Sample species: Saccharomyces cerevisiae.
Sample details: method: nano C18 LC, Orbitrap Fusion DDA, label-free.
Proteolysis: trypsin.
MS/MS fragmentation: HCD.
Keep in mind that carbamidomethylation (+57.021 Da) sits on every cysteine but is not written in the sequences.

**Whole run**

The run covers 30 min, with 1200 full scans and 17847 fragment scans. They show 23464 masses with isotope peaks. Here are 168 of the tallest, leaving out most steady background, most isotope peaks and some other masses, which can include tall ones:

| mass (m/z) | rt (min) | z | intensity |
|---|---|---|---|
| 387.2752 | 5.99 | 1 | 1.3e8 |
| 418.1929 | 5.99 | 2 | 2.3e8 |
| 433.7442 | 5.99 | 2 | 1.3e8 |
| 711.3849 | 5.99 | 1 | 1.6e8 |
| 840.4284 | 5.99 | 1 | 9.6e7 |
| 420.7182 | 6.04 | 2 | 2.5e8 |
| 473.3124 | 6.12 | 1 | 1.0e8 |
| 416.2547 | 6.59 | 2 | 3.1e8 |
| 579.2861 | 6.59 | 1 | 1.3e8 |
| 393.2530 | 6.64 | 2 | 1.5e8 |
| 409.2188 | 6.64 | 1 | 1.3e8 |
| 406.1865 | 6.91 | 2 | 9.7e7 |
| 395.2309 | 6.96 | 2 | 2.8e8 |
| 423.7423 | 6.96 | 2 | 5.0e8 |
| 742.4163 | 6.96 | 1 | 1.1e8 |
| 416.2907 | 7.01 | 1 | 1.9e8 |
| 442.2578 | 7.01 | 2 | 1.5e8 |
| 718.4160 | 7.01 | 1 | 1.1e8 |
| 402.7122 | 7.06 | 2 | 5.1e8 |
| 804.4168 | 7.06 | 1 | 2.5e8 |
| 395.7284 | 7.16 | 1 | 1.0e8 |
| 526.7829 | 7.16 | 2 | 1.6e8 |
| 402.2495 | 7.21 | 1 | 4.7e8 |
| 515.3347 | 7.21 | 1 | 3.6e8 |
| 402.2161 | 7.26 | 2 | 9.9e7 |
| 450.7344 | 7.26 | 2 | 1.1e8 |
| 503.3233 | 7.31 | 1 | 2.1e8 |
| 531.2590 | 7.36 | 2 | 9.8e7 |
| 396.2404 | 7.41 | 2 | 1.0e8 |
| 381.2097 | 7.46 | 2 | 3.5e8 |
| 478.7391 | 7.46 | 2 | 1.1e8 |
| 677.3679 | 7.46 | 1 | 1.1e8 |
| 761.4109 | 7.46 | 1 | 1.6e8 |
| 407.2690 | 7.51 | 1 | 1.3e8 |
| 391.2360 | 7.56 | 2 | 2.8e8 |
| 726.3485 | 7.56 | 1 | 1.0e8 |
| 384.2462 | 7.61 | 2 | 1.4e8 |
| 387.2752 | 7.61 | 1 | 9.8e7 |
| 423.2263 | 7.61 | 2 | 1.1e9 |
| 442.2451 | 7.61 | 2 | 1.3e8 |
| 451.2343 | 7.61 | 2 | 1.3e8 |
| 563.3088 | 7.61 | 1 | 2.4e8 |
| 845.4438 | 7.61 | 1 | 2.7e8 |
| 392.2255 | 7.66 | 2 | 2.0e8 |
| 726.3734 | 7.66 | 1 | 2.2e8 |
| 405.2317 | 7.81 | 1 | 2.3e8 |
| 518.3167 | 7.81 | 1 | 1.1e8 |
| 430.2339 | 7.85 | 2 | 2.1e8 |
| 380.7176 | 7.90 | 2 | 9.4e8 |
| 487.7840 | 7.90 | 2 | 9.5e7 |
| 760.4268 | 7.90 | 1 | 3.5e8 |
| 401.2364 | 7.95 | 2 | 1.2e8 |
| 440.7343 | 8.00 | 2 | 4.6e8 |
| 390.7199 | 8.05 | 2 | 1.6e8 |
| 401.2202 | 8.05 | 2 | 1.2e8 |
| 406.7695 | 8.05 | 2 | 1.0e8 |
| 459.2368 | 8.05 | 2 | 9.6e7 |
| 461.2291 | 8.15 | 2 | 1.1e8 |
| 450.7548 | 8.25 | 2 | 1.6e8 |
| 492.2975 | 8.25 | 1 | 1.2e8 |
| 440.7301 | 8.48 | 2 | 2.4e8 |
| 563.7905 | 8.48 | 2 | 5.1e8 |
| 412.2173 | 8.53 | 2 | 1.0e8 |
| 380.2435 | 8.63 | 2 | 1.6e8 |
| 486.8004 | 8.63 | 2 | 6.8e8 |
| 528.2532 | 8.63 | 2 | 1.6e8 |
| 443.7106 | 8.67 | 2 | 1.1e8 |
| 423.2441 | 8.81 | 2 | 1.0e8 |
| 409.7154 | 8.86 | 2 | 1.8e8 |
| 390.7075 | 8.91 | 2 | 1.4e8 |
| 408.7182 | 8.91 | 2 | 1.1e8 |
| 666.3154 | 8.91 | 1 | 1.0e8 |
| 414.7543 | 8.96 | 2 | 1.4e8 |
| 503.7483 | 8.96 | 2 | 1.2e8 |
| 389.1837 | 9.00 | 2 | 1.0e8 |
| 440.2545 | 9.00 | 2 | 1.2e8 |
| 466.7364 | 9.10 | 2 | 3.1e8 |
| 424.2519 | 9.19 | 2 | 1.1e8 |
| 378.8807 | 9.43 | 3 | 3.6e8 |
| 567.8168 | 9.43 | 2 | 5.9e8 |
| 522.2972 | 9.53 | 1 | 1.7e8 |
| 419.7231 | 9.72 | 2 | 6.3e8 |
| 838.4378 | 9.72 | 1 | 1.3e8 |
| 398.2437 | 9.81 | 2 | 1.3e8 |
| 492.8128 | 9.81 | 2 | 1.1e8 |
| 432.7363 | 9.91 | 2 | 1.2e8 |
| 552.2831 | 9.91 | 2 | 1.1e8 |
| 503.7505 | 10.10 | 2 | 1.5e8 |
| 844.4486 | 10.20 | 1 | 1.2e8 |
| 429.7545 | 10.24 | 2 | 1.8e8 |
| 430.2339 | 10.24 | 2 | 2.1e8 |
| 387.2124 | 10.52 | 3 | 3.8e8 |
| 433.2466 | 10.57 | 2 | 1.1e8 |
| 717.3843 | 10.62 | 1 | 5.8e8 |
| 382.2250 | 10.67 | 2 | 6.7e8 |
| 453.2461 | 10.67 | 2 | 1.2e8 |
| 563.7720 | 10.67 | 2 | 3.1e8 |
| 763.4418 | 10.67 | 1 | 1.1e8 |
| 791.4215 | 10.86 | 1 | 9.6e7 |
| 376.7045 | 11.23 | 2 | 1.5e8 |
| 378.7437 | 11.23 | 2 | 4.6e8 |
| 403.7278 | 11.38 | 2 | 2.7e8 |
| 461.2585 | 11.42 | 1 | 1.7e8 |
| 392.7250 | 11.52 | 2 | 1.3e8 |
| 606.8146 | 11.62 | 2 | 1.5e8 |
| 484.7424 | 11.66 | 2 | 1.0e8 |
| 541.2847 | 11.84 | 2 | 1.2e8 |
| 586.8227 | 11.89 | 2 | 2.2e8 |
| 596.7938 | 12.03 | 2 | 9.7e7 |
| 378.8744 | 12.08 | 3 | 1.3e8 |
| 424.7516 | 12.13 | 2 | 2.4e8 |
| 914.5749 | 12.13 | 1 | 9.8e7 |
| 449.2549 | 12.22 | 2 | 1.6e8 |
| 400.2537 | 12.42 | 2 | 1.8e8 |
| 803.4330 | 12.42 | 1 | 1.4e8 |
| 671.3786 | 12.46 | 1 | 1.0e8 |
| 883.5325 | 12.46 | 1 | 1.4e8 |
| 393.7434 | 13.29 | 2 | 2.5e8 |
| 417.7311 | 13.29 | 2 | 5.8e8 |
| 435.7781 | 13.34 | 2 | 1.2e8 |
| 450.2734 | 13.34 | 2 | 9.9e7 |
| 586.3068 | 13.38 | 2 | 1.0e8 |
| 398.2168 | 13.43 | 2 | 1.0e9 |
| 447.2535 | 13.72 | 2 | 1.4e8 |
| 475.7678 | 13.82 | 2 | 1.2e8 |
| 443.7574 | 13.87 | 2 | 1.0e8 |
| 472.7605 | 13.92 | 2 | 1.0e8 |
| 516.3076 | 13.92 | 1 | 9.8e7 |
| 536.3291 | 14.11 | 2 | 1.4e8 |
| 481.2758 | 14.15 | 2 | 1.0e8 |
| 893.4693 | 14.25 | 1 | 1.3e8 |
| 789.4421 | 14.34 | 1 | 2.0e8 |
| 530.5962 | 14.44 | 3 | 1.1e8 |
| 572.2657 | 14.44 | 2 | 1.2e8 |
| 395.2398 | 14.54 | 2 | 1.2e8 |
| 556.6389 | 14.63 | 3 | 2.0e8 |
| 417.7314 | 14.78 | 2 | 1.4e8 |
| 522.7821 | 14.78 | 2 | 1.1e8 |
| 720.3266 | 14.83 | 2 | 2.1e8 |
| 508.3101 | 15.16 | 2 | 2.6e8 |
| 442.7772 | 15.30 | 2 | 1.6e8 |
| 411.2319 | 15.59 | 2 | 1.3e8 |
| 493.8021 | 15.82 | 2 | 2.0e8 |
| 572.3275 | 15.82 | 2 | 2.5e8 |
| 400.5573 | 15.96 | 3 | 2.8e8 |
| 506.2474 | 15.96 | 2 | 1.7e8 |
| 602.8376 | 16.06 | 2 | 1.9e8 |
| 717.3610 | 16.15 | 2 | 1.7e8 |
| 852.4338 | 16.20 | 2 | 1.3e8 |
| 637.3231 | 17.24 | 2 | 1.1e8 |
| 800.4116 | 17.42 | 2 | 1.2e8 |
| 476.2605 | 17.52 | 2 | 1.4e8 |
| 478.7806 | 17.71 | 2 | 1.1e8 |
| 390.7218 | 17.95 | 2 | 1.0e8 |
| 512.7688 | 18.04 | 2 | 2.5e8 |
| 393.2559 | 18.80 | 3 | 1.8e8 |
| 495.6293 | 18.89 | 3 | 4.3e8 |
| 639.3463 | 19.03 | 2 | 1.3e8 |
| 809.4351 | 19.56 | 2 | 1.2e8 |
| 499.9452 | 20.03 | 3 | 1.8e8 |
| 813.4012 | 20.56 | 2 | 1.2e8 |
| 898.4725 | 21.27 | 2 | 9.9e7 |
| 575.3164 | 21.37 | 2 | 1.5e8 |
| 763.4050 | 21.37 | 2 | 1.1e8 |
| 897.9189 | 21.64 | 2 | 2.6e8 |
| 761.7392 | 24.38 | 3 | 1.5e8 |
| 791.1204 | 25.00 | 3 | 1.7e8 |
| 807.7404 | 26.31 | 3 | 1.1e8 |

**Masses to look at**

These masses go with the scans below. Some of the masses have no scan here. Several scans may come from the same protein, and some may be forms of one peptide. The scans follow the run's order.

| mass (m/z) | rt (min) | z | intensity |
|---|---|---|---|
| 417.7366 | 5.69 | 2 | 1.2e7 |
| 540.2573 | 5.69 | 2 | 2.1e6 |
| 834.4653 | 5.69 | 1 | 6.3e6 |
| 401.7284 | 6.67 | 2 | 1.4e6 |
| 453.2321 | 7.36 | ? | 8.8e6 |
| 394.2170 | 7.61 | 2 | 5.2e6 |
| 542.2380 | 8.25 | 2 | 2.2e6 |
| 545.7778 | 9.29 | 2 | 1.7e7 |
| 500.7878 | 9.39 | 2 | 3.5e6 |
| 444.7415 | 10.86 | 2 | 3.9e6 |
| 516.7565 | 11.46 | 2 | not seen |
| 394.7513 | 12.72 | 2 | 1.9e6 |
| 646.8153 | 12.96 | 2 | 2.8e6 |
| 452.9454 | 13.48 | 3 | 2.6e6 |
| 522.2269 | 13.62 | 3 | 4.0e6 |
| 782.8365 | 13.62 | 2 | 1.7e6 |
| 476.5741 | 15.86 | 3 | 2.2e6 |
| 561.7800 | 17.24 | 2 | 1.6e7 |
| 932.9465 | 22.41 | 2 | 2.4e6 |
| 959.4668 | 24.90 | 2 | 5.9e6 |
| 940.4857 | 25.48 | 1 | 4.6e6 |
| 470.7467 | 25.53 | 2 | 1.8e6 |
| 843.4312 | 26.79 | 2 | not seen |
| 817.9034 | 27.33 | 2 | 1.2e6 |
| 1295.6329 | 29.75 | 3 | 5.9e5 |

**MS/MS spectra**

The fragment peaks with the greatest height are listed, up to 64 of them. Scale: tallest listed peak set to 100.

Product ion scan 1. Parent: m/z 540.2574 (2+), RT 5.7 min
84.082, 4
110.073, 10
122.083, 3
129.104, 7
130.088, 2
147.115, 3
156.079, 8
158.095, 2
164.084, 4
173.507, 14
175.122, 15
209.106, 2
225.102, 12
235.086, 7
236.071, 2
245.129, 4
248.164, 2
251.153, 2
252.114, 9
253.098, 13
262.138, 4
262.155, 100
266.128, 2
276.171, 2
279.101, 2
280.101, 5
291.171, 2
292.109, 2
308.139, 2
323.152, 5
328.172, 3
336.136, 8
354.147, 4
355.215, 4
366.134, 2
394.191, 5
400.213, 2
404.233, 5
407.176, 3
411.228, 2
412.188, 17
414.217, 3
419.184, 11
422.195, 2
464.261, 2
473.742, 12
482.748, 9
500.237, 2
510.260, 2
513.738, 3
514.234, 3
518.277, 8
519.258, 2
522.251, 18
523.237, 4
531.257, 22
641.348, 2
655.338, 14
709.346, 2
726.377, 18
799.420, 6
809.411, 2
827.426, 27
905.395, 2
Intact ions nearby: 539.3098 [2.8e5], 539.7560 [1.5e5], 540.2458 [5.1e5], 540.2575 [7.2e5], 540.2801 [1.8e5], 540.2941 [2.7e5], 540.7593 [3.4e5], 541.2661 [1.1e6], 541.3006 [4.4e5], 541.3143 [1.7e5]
Matches:
1. N[+0.9840]HTAHNQTR (prob. 99%)
Assigned peaks: 827.426 is y7; 531.257 is parent-H2O^2; 726.377 is y6; 175.122 is y1; 655.338 is y5; 253.098 is b2; 225.102 is a2; 473.742 is y8-H2O^2; 110.073 is immonium H; 482.748 is y8^2; 252.114 is int. HN; 518.277 is y4; 336.136 is b3-H2O; 235.086 is b2-H2O; 404.233 is y3; 323.152 is int. AHN; 354.147 is b3; 407.176 is b4-H2O; 414.217 is y7^2; 328.172 is y5^2; 276.171 is y2; 809.411 is y7-H2O; 236.071 is b2-NH3; 158.095 is y1-NH3; 709.346 is y6-NH3; 209.106 is int. AH; 905.395 is b8

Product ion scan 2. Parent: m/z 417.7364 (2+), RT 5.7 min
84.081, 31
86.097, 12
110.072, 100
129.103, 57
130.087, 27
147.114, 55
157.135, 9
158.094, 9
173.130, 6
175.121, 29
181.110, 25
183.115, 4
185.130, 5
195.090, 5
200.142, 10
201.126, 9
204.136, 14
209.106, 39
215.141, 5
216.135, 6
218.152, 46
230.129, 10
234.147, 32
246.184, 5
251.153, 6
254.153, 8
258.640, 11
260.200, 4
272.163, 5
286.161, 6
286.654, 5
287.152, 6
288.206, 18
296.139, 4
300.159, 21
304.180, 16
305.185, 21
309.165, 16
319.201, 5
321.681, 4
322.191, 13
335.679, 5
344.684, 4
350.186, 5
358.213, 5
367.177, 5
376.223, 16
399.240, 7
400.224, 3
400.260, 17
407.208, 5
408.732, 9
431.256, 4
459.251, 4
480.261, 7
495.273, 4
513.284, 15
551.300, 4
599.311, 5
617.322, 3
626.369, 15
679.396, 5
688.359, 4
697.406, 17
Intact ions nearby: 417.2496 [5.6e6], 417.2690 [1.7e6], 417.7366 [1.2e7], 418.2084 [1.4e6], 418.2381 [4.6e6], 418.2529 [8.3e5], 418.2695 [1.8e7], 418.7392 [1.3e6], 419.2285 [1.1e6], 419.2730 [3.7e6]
Matches:
1. HALHGTAK (prob. 99%)
Assigned peaks: 110.072 is immonium H; 129.103 is y1-H2O; 147.114 is y1; 218.152 is y2; 209.106 is b2; 84.081 is immonium K-NH3; 130.087 is y1-NH3; 181.110 is a2; 300.159 is b6-H2O^2; 697.406 is y7; 304.180 is b3-H2O; 309.165 is b6^2; 376.223 is y4; 626.369 is y6; 513.284 is y5; 322.191 is b3; 86.097 is immonium L/I; 258.640 is b5^2; 230.129 is b4^2; 200.142 is y2-H2O; 201.126 is y2-NH3; 157.135 is int. AL-CO; 408.732 is parent-H2O^2; 251.153 is int. LH; 185.130 is int. AL; 319.201 is y3; 358.213 is y4-H2O; 367.177 is int. HGTA; 599.311 is b6-H2O; 195.090 is int. HG; 335.679 is b7-H2O^2; 679.396 is y7-H2O; 431.256 is a4; 459.251 is b4; 344.684 is b7^2; 495.273 is y5-H2O; 296.139 is int. HGT; 688.359 is b7; 617.322 is b6

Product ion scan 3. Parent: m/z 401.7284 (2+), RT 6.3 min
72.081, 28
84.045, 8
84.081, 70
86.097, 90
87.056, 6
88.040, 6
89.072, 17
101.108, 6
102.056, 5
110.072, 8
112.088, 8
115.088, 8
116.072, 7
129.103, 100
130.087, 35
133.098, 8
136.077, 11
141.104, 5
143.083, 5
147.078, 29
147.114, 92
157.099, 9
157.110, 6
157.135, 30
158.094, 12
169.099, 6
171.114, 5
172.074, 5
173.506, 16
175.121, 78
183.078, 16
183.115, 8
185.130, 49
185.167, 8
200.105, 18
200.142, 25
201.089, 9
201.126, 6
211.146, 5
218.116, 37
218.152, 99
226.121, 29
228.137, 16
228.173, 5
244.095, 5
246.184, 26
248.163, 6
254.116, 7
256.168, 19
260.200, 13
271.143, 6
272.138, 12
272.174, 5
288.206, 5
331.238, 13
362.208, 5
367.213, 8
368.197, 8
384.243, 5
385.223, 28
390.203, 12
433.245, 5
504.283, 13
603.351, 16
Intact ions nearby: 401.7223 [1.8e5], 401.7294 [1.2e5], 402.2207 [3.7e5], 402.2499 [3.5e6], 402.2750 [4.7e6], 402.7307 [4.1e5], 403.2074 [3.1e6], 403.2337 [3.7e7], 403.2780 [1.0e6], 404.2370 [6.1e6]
Matches:
1. AQVAANTK (prob. 99%)
Assigned peaks: 129.103 is y1-H2O; 147.114 is y1; 84.081 is immonium K-NH3; 130.087 is y1-NH3; 72.081 is immonium V; 200.105 is b2; 603.351 is y6; 183.078 is b2-NH3; 504.283 is y5; 84.045 is immonium Q-NH3; 87.056 is immonium N; 101.108 is immonium K; 248.163 is y2; 362.208 is y3; 433.245 is y4

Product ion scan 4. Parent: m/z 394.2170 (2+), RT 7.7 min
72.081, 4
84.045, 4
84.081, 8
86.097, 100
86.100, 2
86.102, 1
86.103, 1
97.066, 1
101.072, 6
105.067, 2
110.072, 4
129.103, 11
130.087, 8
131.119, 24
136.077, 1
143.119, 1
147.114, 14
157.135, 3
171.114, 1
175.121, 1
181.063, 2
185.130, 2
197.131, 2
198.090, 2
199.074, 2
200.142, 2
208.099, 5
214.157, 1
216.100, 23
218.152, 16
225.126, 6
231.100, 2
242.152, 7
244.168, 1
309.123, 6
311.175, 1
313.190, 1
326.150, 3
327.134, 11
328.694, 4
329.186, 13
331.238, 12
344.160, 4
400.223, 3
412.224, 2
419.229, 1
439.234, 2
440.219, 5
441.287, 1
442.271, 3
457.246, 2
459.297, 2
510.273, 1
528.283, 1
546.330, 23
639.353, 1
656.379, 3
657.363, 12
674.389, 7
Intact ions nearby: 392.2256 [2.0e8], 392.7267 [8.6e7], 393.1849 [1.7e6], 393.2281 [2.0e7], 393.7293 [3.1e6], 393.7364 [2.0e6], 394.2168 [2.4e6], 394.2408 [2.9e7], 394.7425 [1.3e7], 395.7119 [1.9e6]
Matches: unidentified

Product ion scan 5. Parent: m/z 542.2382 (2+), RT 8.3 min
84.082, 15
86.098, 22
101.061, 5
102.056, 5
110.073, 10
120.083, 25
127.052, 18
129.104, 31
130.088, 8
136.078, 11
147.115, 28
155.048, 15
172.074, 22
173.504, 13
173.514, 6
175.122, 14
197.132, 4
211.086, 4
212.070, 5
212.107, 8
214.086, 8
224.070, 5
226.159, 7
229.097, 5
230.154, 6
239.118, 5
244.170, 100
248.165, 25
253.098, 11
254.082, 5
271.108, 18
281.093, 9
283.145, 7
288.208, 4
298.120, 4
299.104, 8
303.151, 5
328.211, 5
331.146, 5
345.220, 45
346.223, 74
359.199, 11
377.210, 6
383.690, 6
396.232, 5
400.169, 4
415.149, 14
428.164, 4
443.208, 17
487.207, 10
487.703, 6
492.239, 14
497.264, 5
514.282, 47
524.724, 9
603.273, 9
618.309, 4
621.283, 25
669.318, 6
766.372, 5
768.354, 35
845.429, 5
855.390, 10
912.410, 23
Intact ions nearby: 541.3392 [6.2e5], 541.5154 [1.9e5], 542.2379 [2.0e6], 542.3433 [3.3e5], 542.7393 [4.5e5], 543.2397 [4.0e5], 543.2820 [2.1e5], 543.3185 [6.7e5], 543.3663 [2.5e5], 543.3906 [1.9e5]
Matches:
1. GNGSFEDETK (prob. 99%)
Assigned peaks: 768.354 is y6; 129.104 is y1-H2O; 147.115 is y1; 248.165 is y2; 621.283 is y5; 120.083 is immonium F; 912.410 is y8; 172.074 is b2; 84.082 is immonium K-NH3; 155.048 is b2-NH3; 492.239 is y4; 359.199 is y3-H2O; 855.390 is y7; 603.273 is y5-H2O; 299.104 is b4-NH3; 130.088 is y1-NH3; 377.210 is y3; 230.154 is y2-H2O; 229.097 is b3; 102.056 is immonium E; 212.070 is b3-NH3; 298.120 is b4-H2O; 211.086 is b3-H2O

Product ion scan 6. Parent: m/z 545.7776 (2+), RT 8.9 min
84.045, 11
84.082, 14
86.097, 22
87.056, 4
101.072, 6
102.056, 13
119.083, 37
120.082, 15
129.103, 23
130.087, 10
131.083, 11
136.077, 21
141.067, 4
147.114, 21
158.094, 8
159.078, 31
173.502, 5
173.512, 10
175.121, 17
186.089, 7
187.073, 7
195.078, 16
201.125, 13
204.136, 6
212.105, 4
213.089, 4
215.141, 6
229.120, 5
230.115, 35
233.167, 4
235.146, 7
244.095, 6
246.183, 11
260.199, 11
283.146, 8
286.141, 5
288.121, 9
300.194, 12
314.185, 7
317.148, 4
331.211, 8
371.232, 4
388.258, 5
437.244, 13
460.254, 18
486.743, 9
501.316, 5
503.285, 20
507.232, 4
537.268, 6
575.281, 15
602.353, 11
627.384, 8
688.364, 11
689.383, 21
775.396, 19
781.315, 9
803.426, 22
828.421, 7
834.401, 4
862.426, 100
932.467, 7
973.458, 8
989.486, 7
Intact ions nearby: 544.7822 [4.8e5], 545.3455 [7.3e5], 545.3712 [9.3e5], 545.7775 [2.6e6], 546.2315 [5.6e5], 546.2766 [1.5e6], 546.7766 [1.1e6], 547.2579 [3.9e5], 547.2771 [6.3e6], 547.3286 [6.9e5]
Matches:
1. TGENSVDQIK (prob. 99%)
Assigned peaks: 159.078 is b2; 129.103 is y1-H2O; 803.426 is y7; 86.097 is immonium L/I; 147.114 is y1; 689.383 is y6; 503.285 is y4; 84.082 is immonium K-NH3; 102.056 is immonium E; 602.353 is y5; 84.045 is immonium E-H2O; 131.083 is a2; 260.199 is y2; 130.087 is y1-NH3; 288.121 is b3; 486.743 is y9-NH3^2; 989.486 is y9; 932.467 is y8; 537.268 is parent-NH3^2; 101.072 is immonium Q; 388.258 is y3; 87.056 is immonium N; 141.067 is b2-H2O; 371.232 is y3-NH3

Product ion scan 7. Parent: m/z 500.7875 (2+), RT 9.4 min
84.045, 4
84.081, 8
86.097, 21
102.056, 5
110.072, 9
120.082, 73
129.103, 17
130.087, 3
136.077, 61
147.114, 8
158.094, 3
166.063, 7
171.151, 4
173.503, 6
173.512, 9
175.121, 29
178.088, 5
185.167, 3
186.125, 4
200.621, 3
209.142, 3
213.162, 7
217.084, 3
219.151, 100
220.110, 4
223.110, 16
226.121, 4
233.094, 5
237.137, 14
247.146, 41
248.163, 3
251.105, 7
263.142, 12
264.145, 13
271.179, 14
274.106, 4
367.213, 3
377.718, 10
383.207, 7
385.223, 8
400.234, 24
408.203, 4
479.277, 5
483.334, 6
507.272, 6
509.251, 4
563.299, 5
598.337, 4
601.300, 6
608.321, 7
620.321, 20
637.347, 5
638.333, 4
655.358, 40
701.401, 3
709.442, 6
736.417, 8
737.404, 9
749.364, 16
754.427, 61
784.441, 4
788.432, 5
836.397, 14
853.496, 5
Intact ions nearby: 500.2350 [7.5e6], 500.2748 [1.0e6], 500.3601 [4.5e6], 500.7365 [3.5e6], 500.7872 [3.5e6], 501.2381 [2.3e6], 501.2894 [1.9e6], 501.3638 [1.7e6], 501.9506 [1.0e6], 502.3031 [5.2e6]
Matches:
1. FVVGVNHTK (prob. 99%)
Assigned peaks: 219.151 is a2; 120.082 is immonium F; 754.427 is y7; 247.146 is b2; 655.358 is y6; 129.103 is y1-H2O; 377.718 is y7^2; 737.404 is y7-NH3; 110.072 is immonium H; 736.417 is y7-H2O; 84.081 is immonium K-NH3; 385.223 is y3; 147.114 is y1; 853.496 is y8; 637.347 is y6-H2O; 638.333 is y6-NH3; 408.203 is int. GVNH; 598.337 is y5; 130.087 is y1-NH3; 248.163 is y2; 367.213 is y3-H2O

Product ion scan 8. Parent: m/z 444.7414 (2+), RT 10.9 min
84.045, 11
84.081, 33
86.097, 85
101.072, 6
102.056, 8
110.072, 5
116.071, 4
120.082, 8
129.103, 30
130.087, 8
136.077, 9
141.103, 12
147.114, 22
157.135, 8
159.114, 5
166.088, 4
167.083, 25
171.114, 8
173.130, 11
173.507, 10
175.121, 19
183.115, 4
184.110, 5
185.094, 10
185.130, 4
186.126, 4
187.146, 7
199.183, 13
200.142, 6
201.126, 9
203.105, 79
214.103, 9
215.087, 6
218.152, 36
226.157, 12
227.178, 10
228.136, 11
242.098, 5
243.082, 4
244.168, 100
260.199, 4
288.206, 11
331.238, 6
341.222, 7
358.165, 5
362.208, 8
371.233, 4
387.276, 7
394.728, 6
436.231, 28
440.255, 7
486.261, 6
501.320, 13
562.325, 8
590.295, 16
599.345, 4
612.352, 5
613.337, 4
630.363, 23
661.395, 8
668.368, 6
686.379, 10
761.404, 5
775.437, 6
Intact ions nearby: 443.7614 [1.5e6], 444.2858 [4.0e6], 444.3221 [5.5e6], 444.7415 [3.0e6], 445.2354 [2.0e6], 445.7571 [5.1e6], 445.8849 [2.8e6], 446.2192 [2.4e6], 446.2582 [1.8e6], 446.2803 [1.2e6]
Matches:
1. KLEDLSPS (prob. 95%)
Assigned peaks: 86.097 is immonium L/I; 203.105 is y2; 84.081 is immonium K-NH3; 436.231 is parent-NH3^2; 84.045 is immonium E-H2O; 686.379 is b6; 185.094 is y2-H2O; 102.056 is immonium E; 668.368 is b6-H2O; 486.261 is b4; 358.165 is int. LED; 599.345 is b5; 371.233 is b3

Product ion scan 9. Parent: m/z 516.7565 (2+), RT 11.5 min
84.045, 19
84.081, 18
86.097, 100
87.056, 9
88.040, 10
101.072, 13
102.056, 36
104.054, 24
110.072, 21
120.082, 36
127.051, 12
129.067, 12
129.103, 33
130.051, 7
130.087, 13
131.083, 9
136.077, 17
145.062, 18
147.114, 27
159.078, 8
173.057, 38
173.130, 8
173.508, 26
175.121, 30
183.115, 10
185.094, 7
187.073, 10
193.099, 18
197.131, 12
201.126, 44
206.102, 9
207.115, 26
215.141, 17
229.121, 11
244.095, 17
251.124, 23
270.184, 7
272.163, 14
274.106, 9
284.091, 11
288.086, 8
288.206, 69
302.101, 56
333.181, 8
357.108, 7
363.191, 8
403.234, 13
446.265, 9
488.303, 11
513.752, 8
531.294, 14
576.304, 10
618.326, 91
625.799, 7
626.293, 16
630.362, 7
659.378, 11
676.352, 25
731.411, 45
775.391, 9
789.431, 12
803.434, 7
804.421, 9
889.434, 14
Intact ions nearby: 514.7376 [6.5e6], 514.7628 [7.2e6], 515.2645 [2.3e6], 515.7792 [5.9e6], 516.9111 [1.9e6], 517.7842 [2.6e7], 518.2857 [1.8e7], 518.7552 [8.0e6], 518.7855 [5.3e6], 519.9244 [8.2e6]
Matches:
1. DGEISQDLR (prob. 99%)
Assigned peaks: 86.097 is immonium L/I; 618.326 is y5; 288.206 is y2; 302.101 is b3; 731.411 is y6; 173.057 is b2; 102.056 is immonium E; 175.121 is y1; 84.045 is immonium E-H2O; 145.062 is a2; 531.294 is y4; 101.072 is immonium Q; 403.234 is y3; 284.091 is b3-H2O; 88.040 is a1; 274.106 is a3

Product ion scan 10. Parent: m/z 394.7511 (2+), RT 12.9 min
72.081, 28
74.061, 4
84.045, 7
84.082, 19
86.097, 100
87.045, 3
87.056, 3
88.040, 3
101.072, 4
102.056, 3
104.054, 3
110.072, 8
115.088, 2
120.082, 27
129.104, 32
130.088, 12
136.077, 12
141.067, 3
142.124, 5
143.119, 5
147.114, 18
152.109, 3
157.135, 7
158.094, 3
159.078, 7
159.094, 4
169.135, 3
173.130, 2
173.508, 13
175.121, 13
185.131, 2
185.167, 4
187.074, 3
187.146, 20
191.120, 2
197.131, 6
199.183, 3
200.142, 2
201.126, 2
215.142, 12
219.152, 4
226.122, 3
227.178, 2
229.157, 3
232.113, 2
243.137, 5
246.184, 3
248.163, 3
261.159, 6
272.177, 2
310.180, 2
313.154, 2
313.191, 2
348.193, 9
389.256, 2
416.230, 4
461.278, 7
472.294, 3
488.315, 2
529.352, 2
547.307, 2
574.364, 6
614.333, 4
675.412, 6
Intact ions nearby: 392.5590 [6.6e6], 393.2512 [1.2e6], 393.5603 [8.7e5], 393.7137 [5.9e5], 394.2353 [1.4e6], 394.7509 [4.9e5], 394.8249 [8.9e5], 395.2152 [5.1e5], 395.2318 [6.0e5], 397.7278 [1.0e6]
Matches:
1. LTLLSNK (prob. 85%)
2. ITLLSNK (prob. 10%)
Assigned peaks, taking the likeliest candidate: 86.097 is immonium L/I; 129.104 is y1-H2O; 187.146 is a2; 84.082 is immonium K-NH3; 147.114 is y1; 130.088 is y1-NH3; 215.142 is b2; 348.193 is y3; 461.278 is y4; 261.159 is y2; 574.364 is y5; 675.412 is y6; 197.131 is b2-H2O; 74.061 is immonium T; 87.056 is immonium N; 199.183 is int. LL-CO; 201.126 is int. LS; 173.130 is int. LS-CO; 227.178 is int. LL

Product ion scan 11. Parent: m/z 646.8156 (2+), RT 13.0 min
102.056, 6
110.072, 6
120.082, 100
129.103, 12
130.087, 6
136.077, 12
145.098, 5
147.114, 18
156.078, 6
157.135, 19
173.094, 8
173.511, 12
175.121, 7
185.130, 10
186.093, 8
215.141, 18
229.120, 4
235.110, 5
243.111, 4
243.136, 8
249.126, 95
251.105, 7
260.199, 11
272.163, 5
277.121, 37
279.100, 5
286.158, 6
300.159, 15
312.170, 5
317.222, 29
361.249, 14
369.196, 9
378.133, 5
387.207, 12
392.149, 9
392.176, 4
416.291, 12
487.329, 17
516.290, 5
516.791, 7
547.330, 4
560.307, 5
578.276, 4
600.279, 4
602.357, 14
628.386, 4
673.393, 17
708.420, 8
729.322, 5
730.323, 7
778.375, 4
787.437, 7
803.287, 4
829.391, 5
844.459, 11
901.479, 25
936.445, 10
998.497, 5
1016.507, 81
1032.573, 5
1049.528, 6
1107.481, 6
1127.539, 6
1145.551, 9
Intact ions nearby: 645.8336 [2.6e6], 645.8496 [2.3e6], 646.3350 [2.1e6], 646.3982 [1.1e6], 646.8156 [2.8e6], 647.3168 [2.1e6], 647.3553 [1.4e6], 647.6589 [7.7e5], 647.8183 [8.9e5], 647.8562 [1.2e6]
Matches:
1. FEDGGNADAVGLK (prob. 99%)
Assigned peaks: 120.082 is immonium F; 249.126 is a2; 1016.507 is y11; 277.121 is b2; 317.222 is y3; 901.479 is y10; 147.114 is y1; 673.393 is y7; 487.329 is y5; 602.357 is y6; 416.291 is y4; 129.103 is y1-H2O; 844.459 is y9; 260.199 is y2; 392.149 is b3; 1145.551 is y12; 787.437 is y8; 1127.539 is y12-H2O; 102.056 is immonium E; 130.087 is y1-NH3; 998.497 is y11-H2O; 243.111 is int. GNA

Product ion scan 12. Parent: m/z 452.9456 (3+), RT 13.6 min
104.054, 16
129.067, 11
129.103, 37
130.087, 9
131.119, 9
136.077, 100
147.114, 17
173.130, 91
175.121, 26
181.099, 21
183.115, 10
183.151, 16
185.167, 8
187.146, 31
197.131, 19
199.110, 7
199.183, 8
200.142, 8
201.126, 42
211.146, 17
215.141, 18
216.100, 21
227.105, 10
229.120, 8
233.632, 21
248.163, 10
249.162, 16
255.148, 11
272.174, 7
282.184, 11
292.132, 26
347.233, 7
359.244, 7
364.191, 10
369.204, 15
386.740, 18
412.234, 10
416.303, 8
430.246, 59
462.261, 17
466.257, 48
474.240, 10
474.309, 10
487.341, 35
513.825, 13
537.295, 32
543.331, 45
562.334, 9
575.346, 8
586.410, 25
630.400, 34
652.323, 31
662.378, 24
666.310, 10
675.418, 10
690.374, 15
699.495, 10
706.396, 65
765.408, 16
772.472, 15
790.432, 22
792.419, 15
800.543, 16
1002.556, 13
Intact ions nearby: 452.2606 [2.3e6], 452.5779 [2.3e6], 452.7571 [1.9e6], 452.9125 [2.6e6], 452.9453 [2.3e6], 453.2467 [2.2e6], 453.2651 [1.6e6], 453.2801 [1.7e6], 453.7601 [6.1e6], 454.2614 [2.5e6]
Matches:
1. ILKPISTENLTK (prob. 90%)
Assigned peaks: 129.103 is y1-H2O; 147.114 is y1; 792.419 is y7; 1002.556 is y9; 248.163 is y2; 130.087 is y1-NH3; 199.183 is a2

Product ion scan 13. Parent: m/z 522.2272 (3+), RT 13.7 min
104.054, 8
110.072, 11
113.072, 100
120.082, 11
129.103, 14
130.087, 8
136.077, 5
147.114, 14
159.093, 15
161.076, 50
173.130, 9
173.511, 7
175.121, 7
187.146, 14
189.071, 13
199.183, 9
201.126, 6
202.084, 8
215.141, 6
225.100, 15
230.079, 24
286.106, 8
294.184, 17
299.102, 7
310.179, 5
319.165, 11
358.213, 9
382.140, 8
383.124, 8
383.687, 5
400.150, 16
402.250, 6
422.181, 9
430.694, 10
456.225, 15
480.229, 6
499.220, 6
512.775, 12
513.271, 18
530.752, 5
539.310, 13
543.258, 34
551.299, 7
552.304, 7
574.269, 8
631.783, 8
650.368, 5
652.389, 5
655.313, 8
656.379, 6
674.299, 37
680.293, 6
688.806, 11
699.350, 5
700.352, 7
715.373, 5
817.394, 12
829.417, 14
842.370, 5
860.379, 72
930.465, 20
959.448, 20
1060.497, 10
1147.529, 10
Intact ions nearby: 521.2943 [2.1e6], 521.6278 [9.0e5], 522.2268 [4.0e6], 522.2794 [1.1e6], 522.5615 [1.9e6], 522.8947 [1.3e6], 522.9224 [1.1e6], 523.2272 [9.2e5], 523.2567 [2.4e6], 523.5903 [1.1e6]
Matches:
1. GMNDSTVWMSHGDK (prob. 99%)
Assigned peaks: 860.379 is y7; 161.076 is a2; 674.299 is y6; 543.258 is y5; 230.079 is int. ND; 959.448 is y8; 225.100 is int. SH; 456.225 is y4; 159.093 is immonium W; 147.114 is y1; 129.103 is y1-H2O; 189.071 is b2; 110.072 is immonium H; 688.806 is y12^2; 319.165 is y3; 430.694 is y7^2; 1060.497 is y9; 1147.529 is y10; 173.130 is int. TV-CO; 422.181 is y7-NH3^2; 202.084 is int. ND-CO; 574.269 is y10^2; 130.087 is y1-NH3; 104.054 is immonium M; 631.783 is y11^2; 480.229 is y8^2; 680.293 is y12-NH3^2; 201.126 is int. TV; 842.370 is y7-H2O; 530.752 is y9^2

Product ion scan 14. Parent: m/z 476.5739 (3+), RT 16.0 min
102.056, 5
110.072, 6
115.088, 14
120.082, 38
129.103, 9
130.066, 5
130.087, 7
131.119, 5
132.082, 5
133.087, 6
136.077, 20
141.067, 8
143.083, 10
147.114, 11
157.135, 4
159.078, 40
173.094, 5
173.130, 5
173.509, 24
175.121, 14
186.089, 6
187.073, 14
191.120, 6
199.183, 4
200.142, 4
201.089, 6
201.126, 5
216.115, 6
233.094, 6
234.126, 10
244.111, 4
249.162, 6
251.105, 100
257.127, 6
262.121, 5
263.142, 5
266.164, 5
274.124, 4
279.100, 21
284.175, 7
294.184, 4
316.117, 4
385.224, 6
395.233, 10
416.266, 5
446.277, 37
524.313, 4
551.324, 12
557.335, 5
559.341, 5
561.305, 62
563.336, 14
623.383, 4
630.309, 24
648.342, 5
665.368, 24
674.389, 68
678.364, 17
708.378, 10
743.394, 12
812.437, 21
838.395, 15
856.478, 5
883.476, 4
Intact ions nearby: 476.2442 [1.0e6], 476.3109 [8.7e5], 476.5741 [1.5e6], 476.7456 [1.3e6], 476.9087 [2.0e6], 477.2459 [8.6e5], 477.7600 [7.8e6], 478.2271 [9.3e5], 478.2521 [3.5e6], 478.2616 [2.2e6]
Matches:
1. DAEAANLINMTHK (prob. 99%)
Assigned peaks: 159.078 is a2; 630.309 is y5; 187.073 is b2; 743.394 is y6; 147.114 is y1; 129.103 is y1-H2O; 284.175 is y2; 130.087 is y1-NH3; 110.072 is immonium H; 385.224 is y3; 856.478 is y7; 102.056 is immonium E; 266.164 is y2-H2O; 316.117 is b3

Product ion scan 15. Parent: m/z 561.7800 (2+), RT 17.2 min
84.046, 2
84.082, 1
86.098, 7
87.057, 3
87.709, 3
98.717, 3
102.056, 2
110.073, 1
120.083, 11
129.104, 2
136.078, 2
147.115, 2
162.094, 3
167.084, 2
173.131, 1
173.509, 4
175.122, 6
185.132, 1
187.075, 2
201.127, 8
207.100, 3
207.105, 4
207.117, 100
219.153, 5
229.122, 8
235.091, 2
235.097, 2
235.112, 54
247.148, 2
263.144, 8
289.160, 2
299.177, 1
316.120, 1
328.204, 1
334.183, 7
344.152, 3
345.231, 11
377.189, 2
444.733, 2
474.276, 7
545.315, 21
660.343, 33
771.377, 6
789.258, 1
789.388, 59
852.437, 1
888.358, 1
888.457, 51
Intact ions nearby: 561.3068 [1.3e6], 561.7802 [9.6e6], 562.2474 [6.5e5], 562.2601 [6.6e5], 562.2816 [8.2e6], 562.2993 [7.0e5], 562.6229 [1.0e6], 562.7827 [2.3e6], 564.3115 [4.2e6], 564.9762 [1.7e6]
Matches:
1. SFVEDAEGLR (prob. 99%)
Assigned peaks: 207.117 is a2; 789.388 is y7; 235.112 is b2; 888.457 is y8; 660.343 is y6; 545.315 is y5; 120.083 is immonium F; 345.231 is y3; 201.127 is int. VE-CO; 229.122 is int. VE; 86.098 is immonium L/I; 334.183 is b3; 474.276 is y4; 175.122 is y1; 771.377 is y7-H2O; 219.153 is int. FV-CO; 344.152 is int. VED; 247.148 is int. FV; 102.056 is immonium E; 187.075 is int. DA; 444.733 is y8^2; 84.046 is immonium E-H2O; 328.204 is y3-NH3; 316.120 is int. EDA

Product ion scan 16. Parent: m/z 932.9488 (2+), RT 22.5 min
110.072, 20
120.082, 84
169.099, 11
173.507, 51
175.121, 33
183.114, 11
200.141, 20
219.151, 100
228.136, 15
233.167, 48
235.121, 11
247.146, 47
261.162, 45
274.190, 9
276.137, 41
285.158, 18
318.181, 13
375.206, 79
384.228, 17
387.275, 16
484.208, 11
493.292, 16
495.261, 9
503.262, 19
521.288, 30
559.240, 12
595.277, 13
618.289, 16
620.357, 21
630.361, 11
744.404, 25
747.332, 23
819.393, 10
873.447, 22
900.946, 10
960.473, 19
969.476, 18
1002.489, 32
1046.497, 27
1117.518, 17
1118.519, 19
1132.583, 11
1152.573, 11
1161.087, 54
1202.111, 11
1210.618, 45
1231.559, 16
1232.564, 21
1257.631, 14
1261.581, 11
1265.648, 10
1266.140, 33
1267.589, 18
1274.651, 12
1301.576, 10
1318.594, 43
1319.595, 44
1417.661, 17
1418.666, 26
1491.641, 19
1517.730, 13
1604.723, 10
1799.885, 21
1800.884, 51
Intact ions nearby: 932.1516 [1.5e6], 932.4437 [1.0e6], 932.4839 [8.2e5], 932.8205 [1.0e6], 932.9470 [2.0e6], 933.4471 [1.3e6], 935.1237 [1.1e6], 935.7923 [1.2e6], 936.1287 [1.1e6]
Matches:
1. IFIDDSQIWEDGQGNK (prob. 99%)
Assigned peaks: 120.082 is immonium F; 233.167 is a2; 261.162 is b2; 1046.497 is y9; 747.332 is y7; 1491.641 is y13; 503.262 is y5; 618.289 is y6; 318.181 is y3; 1261.581 is y11; 819.393 is b7; 1604.723 is b14

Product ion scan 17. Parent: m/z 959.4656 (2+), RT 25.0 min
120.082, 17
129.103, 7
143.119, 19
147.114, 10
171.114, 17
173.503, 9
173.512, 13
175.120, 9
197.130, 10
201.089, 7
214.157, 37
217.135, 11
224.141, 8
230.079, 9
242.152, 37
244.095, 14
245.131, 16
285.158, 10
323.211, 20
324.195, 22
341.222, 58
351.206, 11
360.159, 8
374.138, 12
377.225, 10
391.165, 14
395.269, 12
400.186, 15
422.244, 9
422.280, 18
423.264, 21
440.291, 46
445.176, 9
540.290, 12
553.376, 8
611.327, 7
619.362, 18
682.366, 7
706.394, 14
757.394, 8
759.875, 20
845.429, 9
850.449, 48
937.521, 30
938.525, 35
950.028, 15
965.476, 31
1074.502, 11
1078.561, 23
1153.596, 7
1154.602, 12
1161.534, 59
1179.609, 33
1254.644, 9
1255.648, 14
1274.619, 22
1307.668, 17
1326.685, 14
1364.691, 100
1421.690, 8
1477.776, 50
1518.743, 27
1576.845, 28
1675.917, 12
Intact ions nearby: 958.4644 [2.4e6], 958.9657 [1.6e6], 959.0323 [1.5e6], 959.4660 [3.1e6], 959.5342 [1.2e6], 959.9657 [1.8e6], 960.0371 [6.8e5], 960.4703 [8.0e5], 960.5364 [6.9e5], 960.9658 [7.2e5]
Matches:
1. AVNDPFISNDYAAYMVK (prob. 99%)
Assigned peaks: 1161.534 is y10; 1518.743 is y13; 1274.619 is y11; 759.875 is y13^2; 143.119 is a2; 120.082 is immonium F; 171.114 is b2; 400.186 is b4; 540.290 is y4; 1074.502 is y9; 147.114 is y1; 377.225 is y3; 285.158 is b3; 845.429 is y7; 1421.690 is y12; 757.394 is b7; 360.159 is int. DPF; 611.327 is y5; 129.103 is y1-H2O; 682.366 is y6

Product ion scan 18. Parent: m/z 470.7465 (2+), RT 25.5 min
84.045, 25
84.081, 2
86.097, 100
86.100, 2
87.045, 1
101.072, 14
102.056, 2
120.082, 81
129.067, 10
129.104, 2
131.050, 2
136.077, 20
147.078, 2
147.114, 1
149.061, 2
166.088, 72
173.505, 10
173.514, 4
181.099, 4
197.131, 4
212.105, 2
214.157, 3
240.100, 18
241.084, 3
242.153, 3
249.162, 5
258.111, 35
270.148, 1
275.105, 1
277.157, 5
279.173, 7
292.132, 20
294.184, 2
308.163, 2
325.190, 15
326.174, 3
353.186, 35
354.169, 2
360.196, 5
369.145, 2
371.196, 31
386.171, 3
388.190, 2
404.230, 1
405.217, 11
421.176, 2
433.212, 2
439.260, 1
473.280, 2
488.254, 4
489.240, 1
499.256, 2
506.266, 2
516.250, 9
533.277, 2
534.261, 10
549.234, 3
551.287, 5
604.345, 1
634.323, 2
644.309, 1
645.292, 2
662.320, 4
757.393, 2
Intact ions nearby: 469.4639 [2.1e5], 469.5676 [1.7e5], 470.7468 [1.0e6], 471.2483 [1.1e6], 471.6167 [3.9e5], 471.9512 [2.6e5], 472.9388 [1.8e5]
Matches:
1. EQIYQIF (prob. 98%)
Assigned peaks: 86.097 is immonium L/I; 120.082 is immonium F; 166.088 is y1; 258.111 is b2; 353.186 is b3-H2O; 371.196 is b3; 84.045 is immonium E-H2O; 136.077 is immonium Y; 292.132 is int. YQ; 240.100 is b2-H2O; 101.072 is immonium Q; 405.217 is int. QIY; 534.261 is b4; 516.250 is b4-H2O; 279.173 is y2; 249.162 is int. IY-CO; 277.157 is int. IY; 662.320 is b5; 241.084 is b2-NH3; 242.153 is int. QI; 214.157 is int. QI-CO; 506.266 is a4; 102.056 is a1; 354.169 is b3-NH3; 533.277 is int. QIYQ; 634.323 is a5; 645.292 is b5-NH3; 757.393 is b6-H2O; 644.309 is b5-H2O

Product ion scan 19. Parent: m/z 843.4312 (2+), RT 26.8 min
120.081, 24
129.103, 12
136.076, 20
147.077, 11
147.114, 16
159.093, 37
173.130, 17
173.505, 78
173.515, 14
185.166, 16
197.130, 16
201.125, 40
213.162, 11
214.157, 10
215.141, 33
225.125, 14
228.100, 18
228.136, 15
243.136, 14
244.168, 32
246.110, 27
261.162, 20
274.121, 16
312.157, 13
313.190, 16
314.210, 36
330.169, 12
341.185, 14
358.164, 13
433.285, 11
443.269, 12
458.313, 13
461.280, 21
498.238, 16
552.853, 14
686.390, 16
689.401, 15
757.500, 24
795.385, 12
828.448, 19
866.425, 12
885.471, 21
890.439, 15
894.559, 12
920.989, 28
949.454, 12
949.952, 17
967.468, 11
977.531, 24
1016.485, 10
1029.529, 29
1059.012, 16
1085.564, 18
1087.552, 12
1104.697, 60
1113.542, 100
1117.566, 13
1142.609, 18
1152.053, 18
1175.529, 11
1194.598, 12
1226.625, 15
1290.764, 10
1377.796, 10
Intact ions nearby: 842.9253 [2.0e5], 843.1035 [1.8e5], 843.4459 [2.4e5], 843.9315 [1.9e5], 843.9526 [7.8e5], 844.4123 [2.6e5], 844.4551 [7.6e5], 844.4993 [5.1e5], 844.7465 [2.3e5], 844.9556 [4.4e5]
Matches:
1. ELDWLDEVTLNNPK (prob. 99%)
Assigned peaks: 159.093 is immonium W; 215.141 is a2; 244.168 is y2; 1029.529 is y9; 1142.609 is y10; 686.390 is y6; 147.114 is y1; 341.185 is y3-NH3; 243.136 is b2; 225.125 is b2-H2O; 358.164 is b3; 330.169 is a3; 129.103 is y1-H2O

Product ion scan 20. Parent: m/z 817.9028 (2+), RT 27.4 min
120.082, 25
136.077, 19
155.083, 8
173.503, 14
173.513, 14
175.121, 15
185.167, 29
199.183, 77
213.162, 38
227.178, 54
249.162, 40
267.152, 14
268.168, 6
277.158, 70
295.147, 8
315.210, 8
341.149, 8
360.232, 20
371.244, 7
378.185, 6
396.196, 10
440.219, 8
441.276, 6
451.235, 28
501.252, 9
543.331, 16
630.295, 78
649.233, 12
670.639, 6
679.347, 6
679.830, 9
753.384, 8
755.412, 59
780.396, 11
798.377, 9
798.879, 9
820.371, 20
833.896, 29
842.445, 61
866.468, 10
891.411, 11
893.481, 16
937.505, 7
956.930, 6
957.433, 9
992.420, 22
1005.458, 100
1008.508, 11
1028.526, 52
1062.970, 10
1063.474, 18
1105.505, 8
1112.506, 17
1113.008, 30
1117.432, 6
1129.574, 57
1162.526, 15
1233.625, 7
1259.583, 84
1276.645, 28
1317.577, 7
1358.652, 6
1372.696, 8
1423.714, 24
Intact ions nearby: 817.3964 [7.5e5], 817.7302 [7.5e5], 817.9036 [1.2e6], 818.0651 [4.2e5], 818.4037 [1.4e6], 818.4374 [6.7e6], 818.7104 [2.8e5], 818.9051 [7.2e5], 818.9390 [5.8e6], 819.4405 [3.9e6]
Matches:
1. YLVPGLGDFGDRYY (prob. 99%)
Assigned peaks: 1259.583 is y11; 630.295 is y11^2; 277.158 is b2; 249.162 is a2; 120.082 is immonium F; 992.420 is y8; 820.371 is y6; 136.077 is immonium Y; 1162.526 is y10; 679.830 is y12^2; 501.252 is y3; 440.219 is int. PGLGD; 1105.505 is y9; 268.168 is int. PGL; 1358.652 is y12

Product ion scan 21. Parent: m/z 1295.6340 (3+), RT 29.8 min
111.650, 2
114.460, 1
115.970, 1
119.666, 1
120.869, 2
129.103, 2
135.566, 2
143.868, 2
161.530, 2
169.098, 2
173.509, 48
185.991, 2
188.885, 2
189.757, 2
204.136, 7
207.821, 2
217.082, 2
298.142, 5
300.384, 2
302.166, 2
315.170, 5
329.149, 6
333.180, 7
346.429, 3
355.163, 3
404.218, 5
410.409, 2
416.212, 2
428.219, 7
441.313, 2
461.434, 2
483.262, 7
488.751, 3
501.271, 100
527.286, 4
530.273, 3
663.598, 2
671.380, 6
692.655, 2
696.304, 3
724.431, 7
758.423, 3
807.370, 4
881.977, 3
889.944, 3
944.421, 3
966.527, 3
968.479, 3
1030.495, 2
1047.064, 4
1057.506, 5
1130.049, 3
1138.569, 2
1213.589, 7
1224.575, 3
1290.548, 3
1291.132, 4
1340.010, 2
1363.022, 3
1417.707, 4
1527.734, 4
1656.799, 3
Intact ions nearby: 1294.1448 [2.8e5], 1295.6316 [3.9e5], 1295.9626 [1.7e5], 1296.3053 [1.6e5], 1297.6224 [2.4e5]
Matches: no peptide assigned

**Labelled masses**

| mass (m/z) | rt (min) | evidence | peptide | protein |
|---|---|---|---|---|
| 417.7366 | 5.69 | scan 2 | HALHGTAK | RPL29 |
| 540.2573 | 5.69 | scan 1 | N[+0.9840]HTAHNQTR | RPL29 |
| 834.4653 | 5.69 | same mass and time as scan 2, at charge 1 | HALHGTAK | RPL29 |
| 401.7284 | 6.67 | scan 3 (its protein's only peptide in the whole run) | AQVAANTK | OXP1 (rests on one peptide) |
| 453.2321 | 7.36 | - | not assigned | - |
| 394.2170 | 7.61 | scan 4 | not assigned | - |
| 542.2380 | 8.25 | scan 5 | GNGSFEDETK | LPD1 |
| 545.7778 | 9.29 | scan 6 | TGENSVDQIK | TPI1 |
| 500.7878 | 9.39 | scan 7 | FVVGVNHTK | TDH1 |
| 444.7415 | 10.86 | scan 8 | KLEDLSPS | HYP2 (or a close relative) |
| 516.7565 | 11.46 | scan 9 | DGEISQDLR | ADE16 |
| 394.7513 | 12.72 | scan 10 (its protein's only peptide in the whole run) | LTLLSNK | ELP2 (or a close relative) (rests on one peptide) |
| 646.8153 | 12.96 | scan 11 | FEDGGNADAVGLK | NEW1 |
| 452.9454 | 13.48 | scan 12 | ILKPISTENLTK | SLC1 |
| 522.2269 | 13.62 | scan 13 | GMNDSTVWMSHGDK | GUA1 |
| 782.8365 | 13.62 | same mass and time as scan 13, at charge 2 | GMNDSTVWMSHGDK | GUA1 |
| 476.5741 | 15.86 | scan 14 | DAEAANLINMTHK | YMR196W |
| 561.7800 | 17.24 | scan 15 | SFVEDAEGLR | TIF1 |
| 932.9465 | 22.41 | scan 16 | IFIDDSQIWEDGQGNK | RPA135 |
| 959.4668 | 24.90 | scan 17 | AVNDPFISNDYAAYMVK | TDH1 |
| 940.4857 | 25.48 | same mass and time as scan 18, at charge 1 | EQIYQIF | TIF1 |
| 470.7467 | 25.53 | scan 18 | EQIYQIF | TIF1 |
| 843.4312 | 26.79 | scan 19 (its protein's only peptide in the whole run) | ELDWLDEVTLNNPK | RAM2 (rests on one peptide) |
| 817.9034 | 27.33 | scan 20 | YLVPGLGDFGDRYY | FUR1 |
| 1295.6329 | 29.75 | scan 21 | not assigned | - |

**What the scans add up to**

- Scans 1 and 2: 2 peptides of Large ribosomal subunit protein eL29 (RPL29, P05747). These scans cover residues 6-14 and 45-52 of its 59 residues.
- Scans 7 and 17: 2 peptides of Glyceraldehyde-3-phosphate dehydrogenase 1 (TDH1, P00360). These scans cover residues 30-46 and 129-137 of its 332 residues.
- Scans 15 and 18: 2 peptides of ATP-dependent RNA helicase eIF4A (TIF1, P10081). These scans cover residues 129-138 and 182-188 of its 395 residues.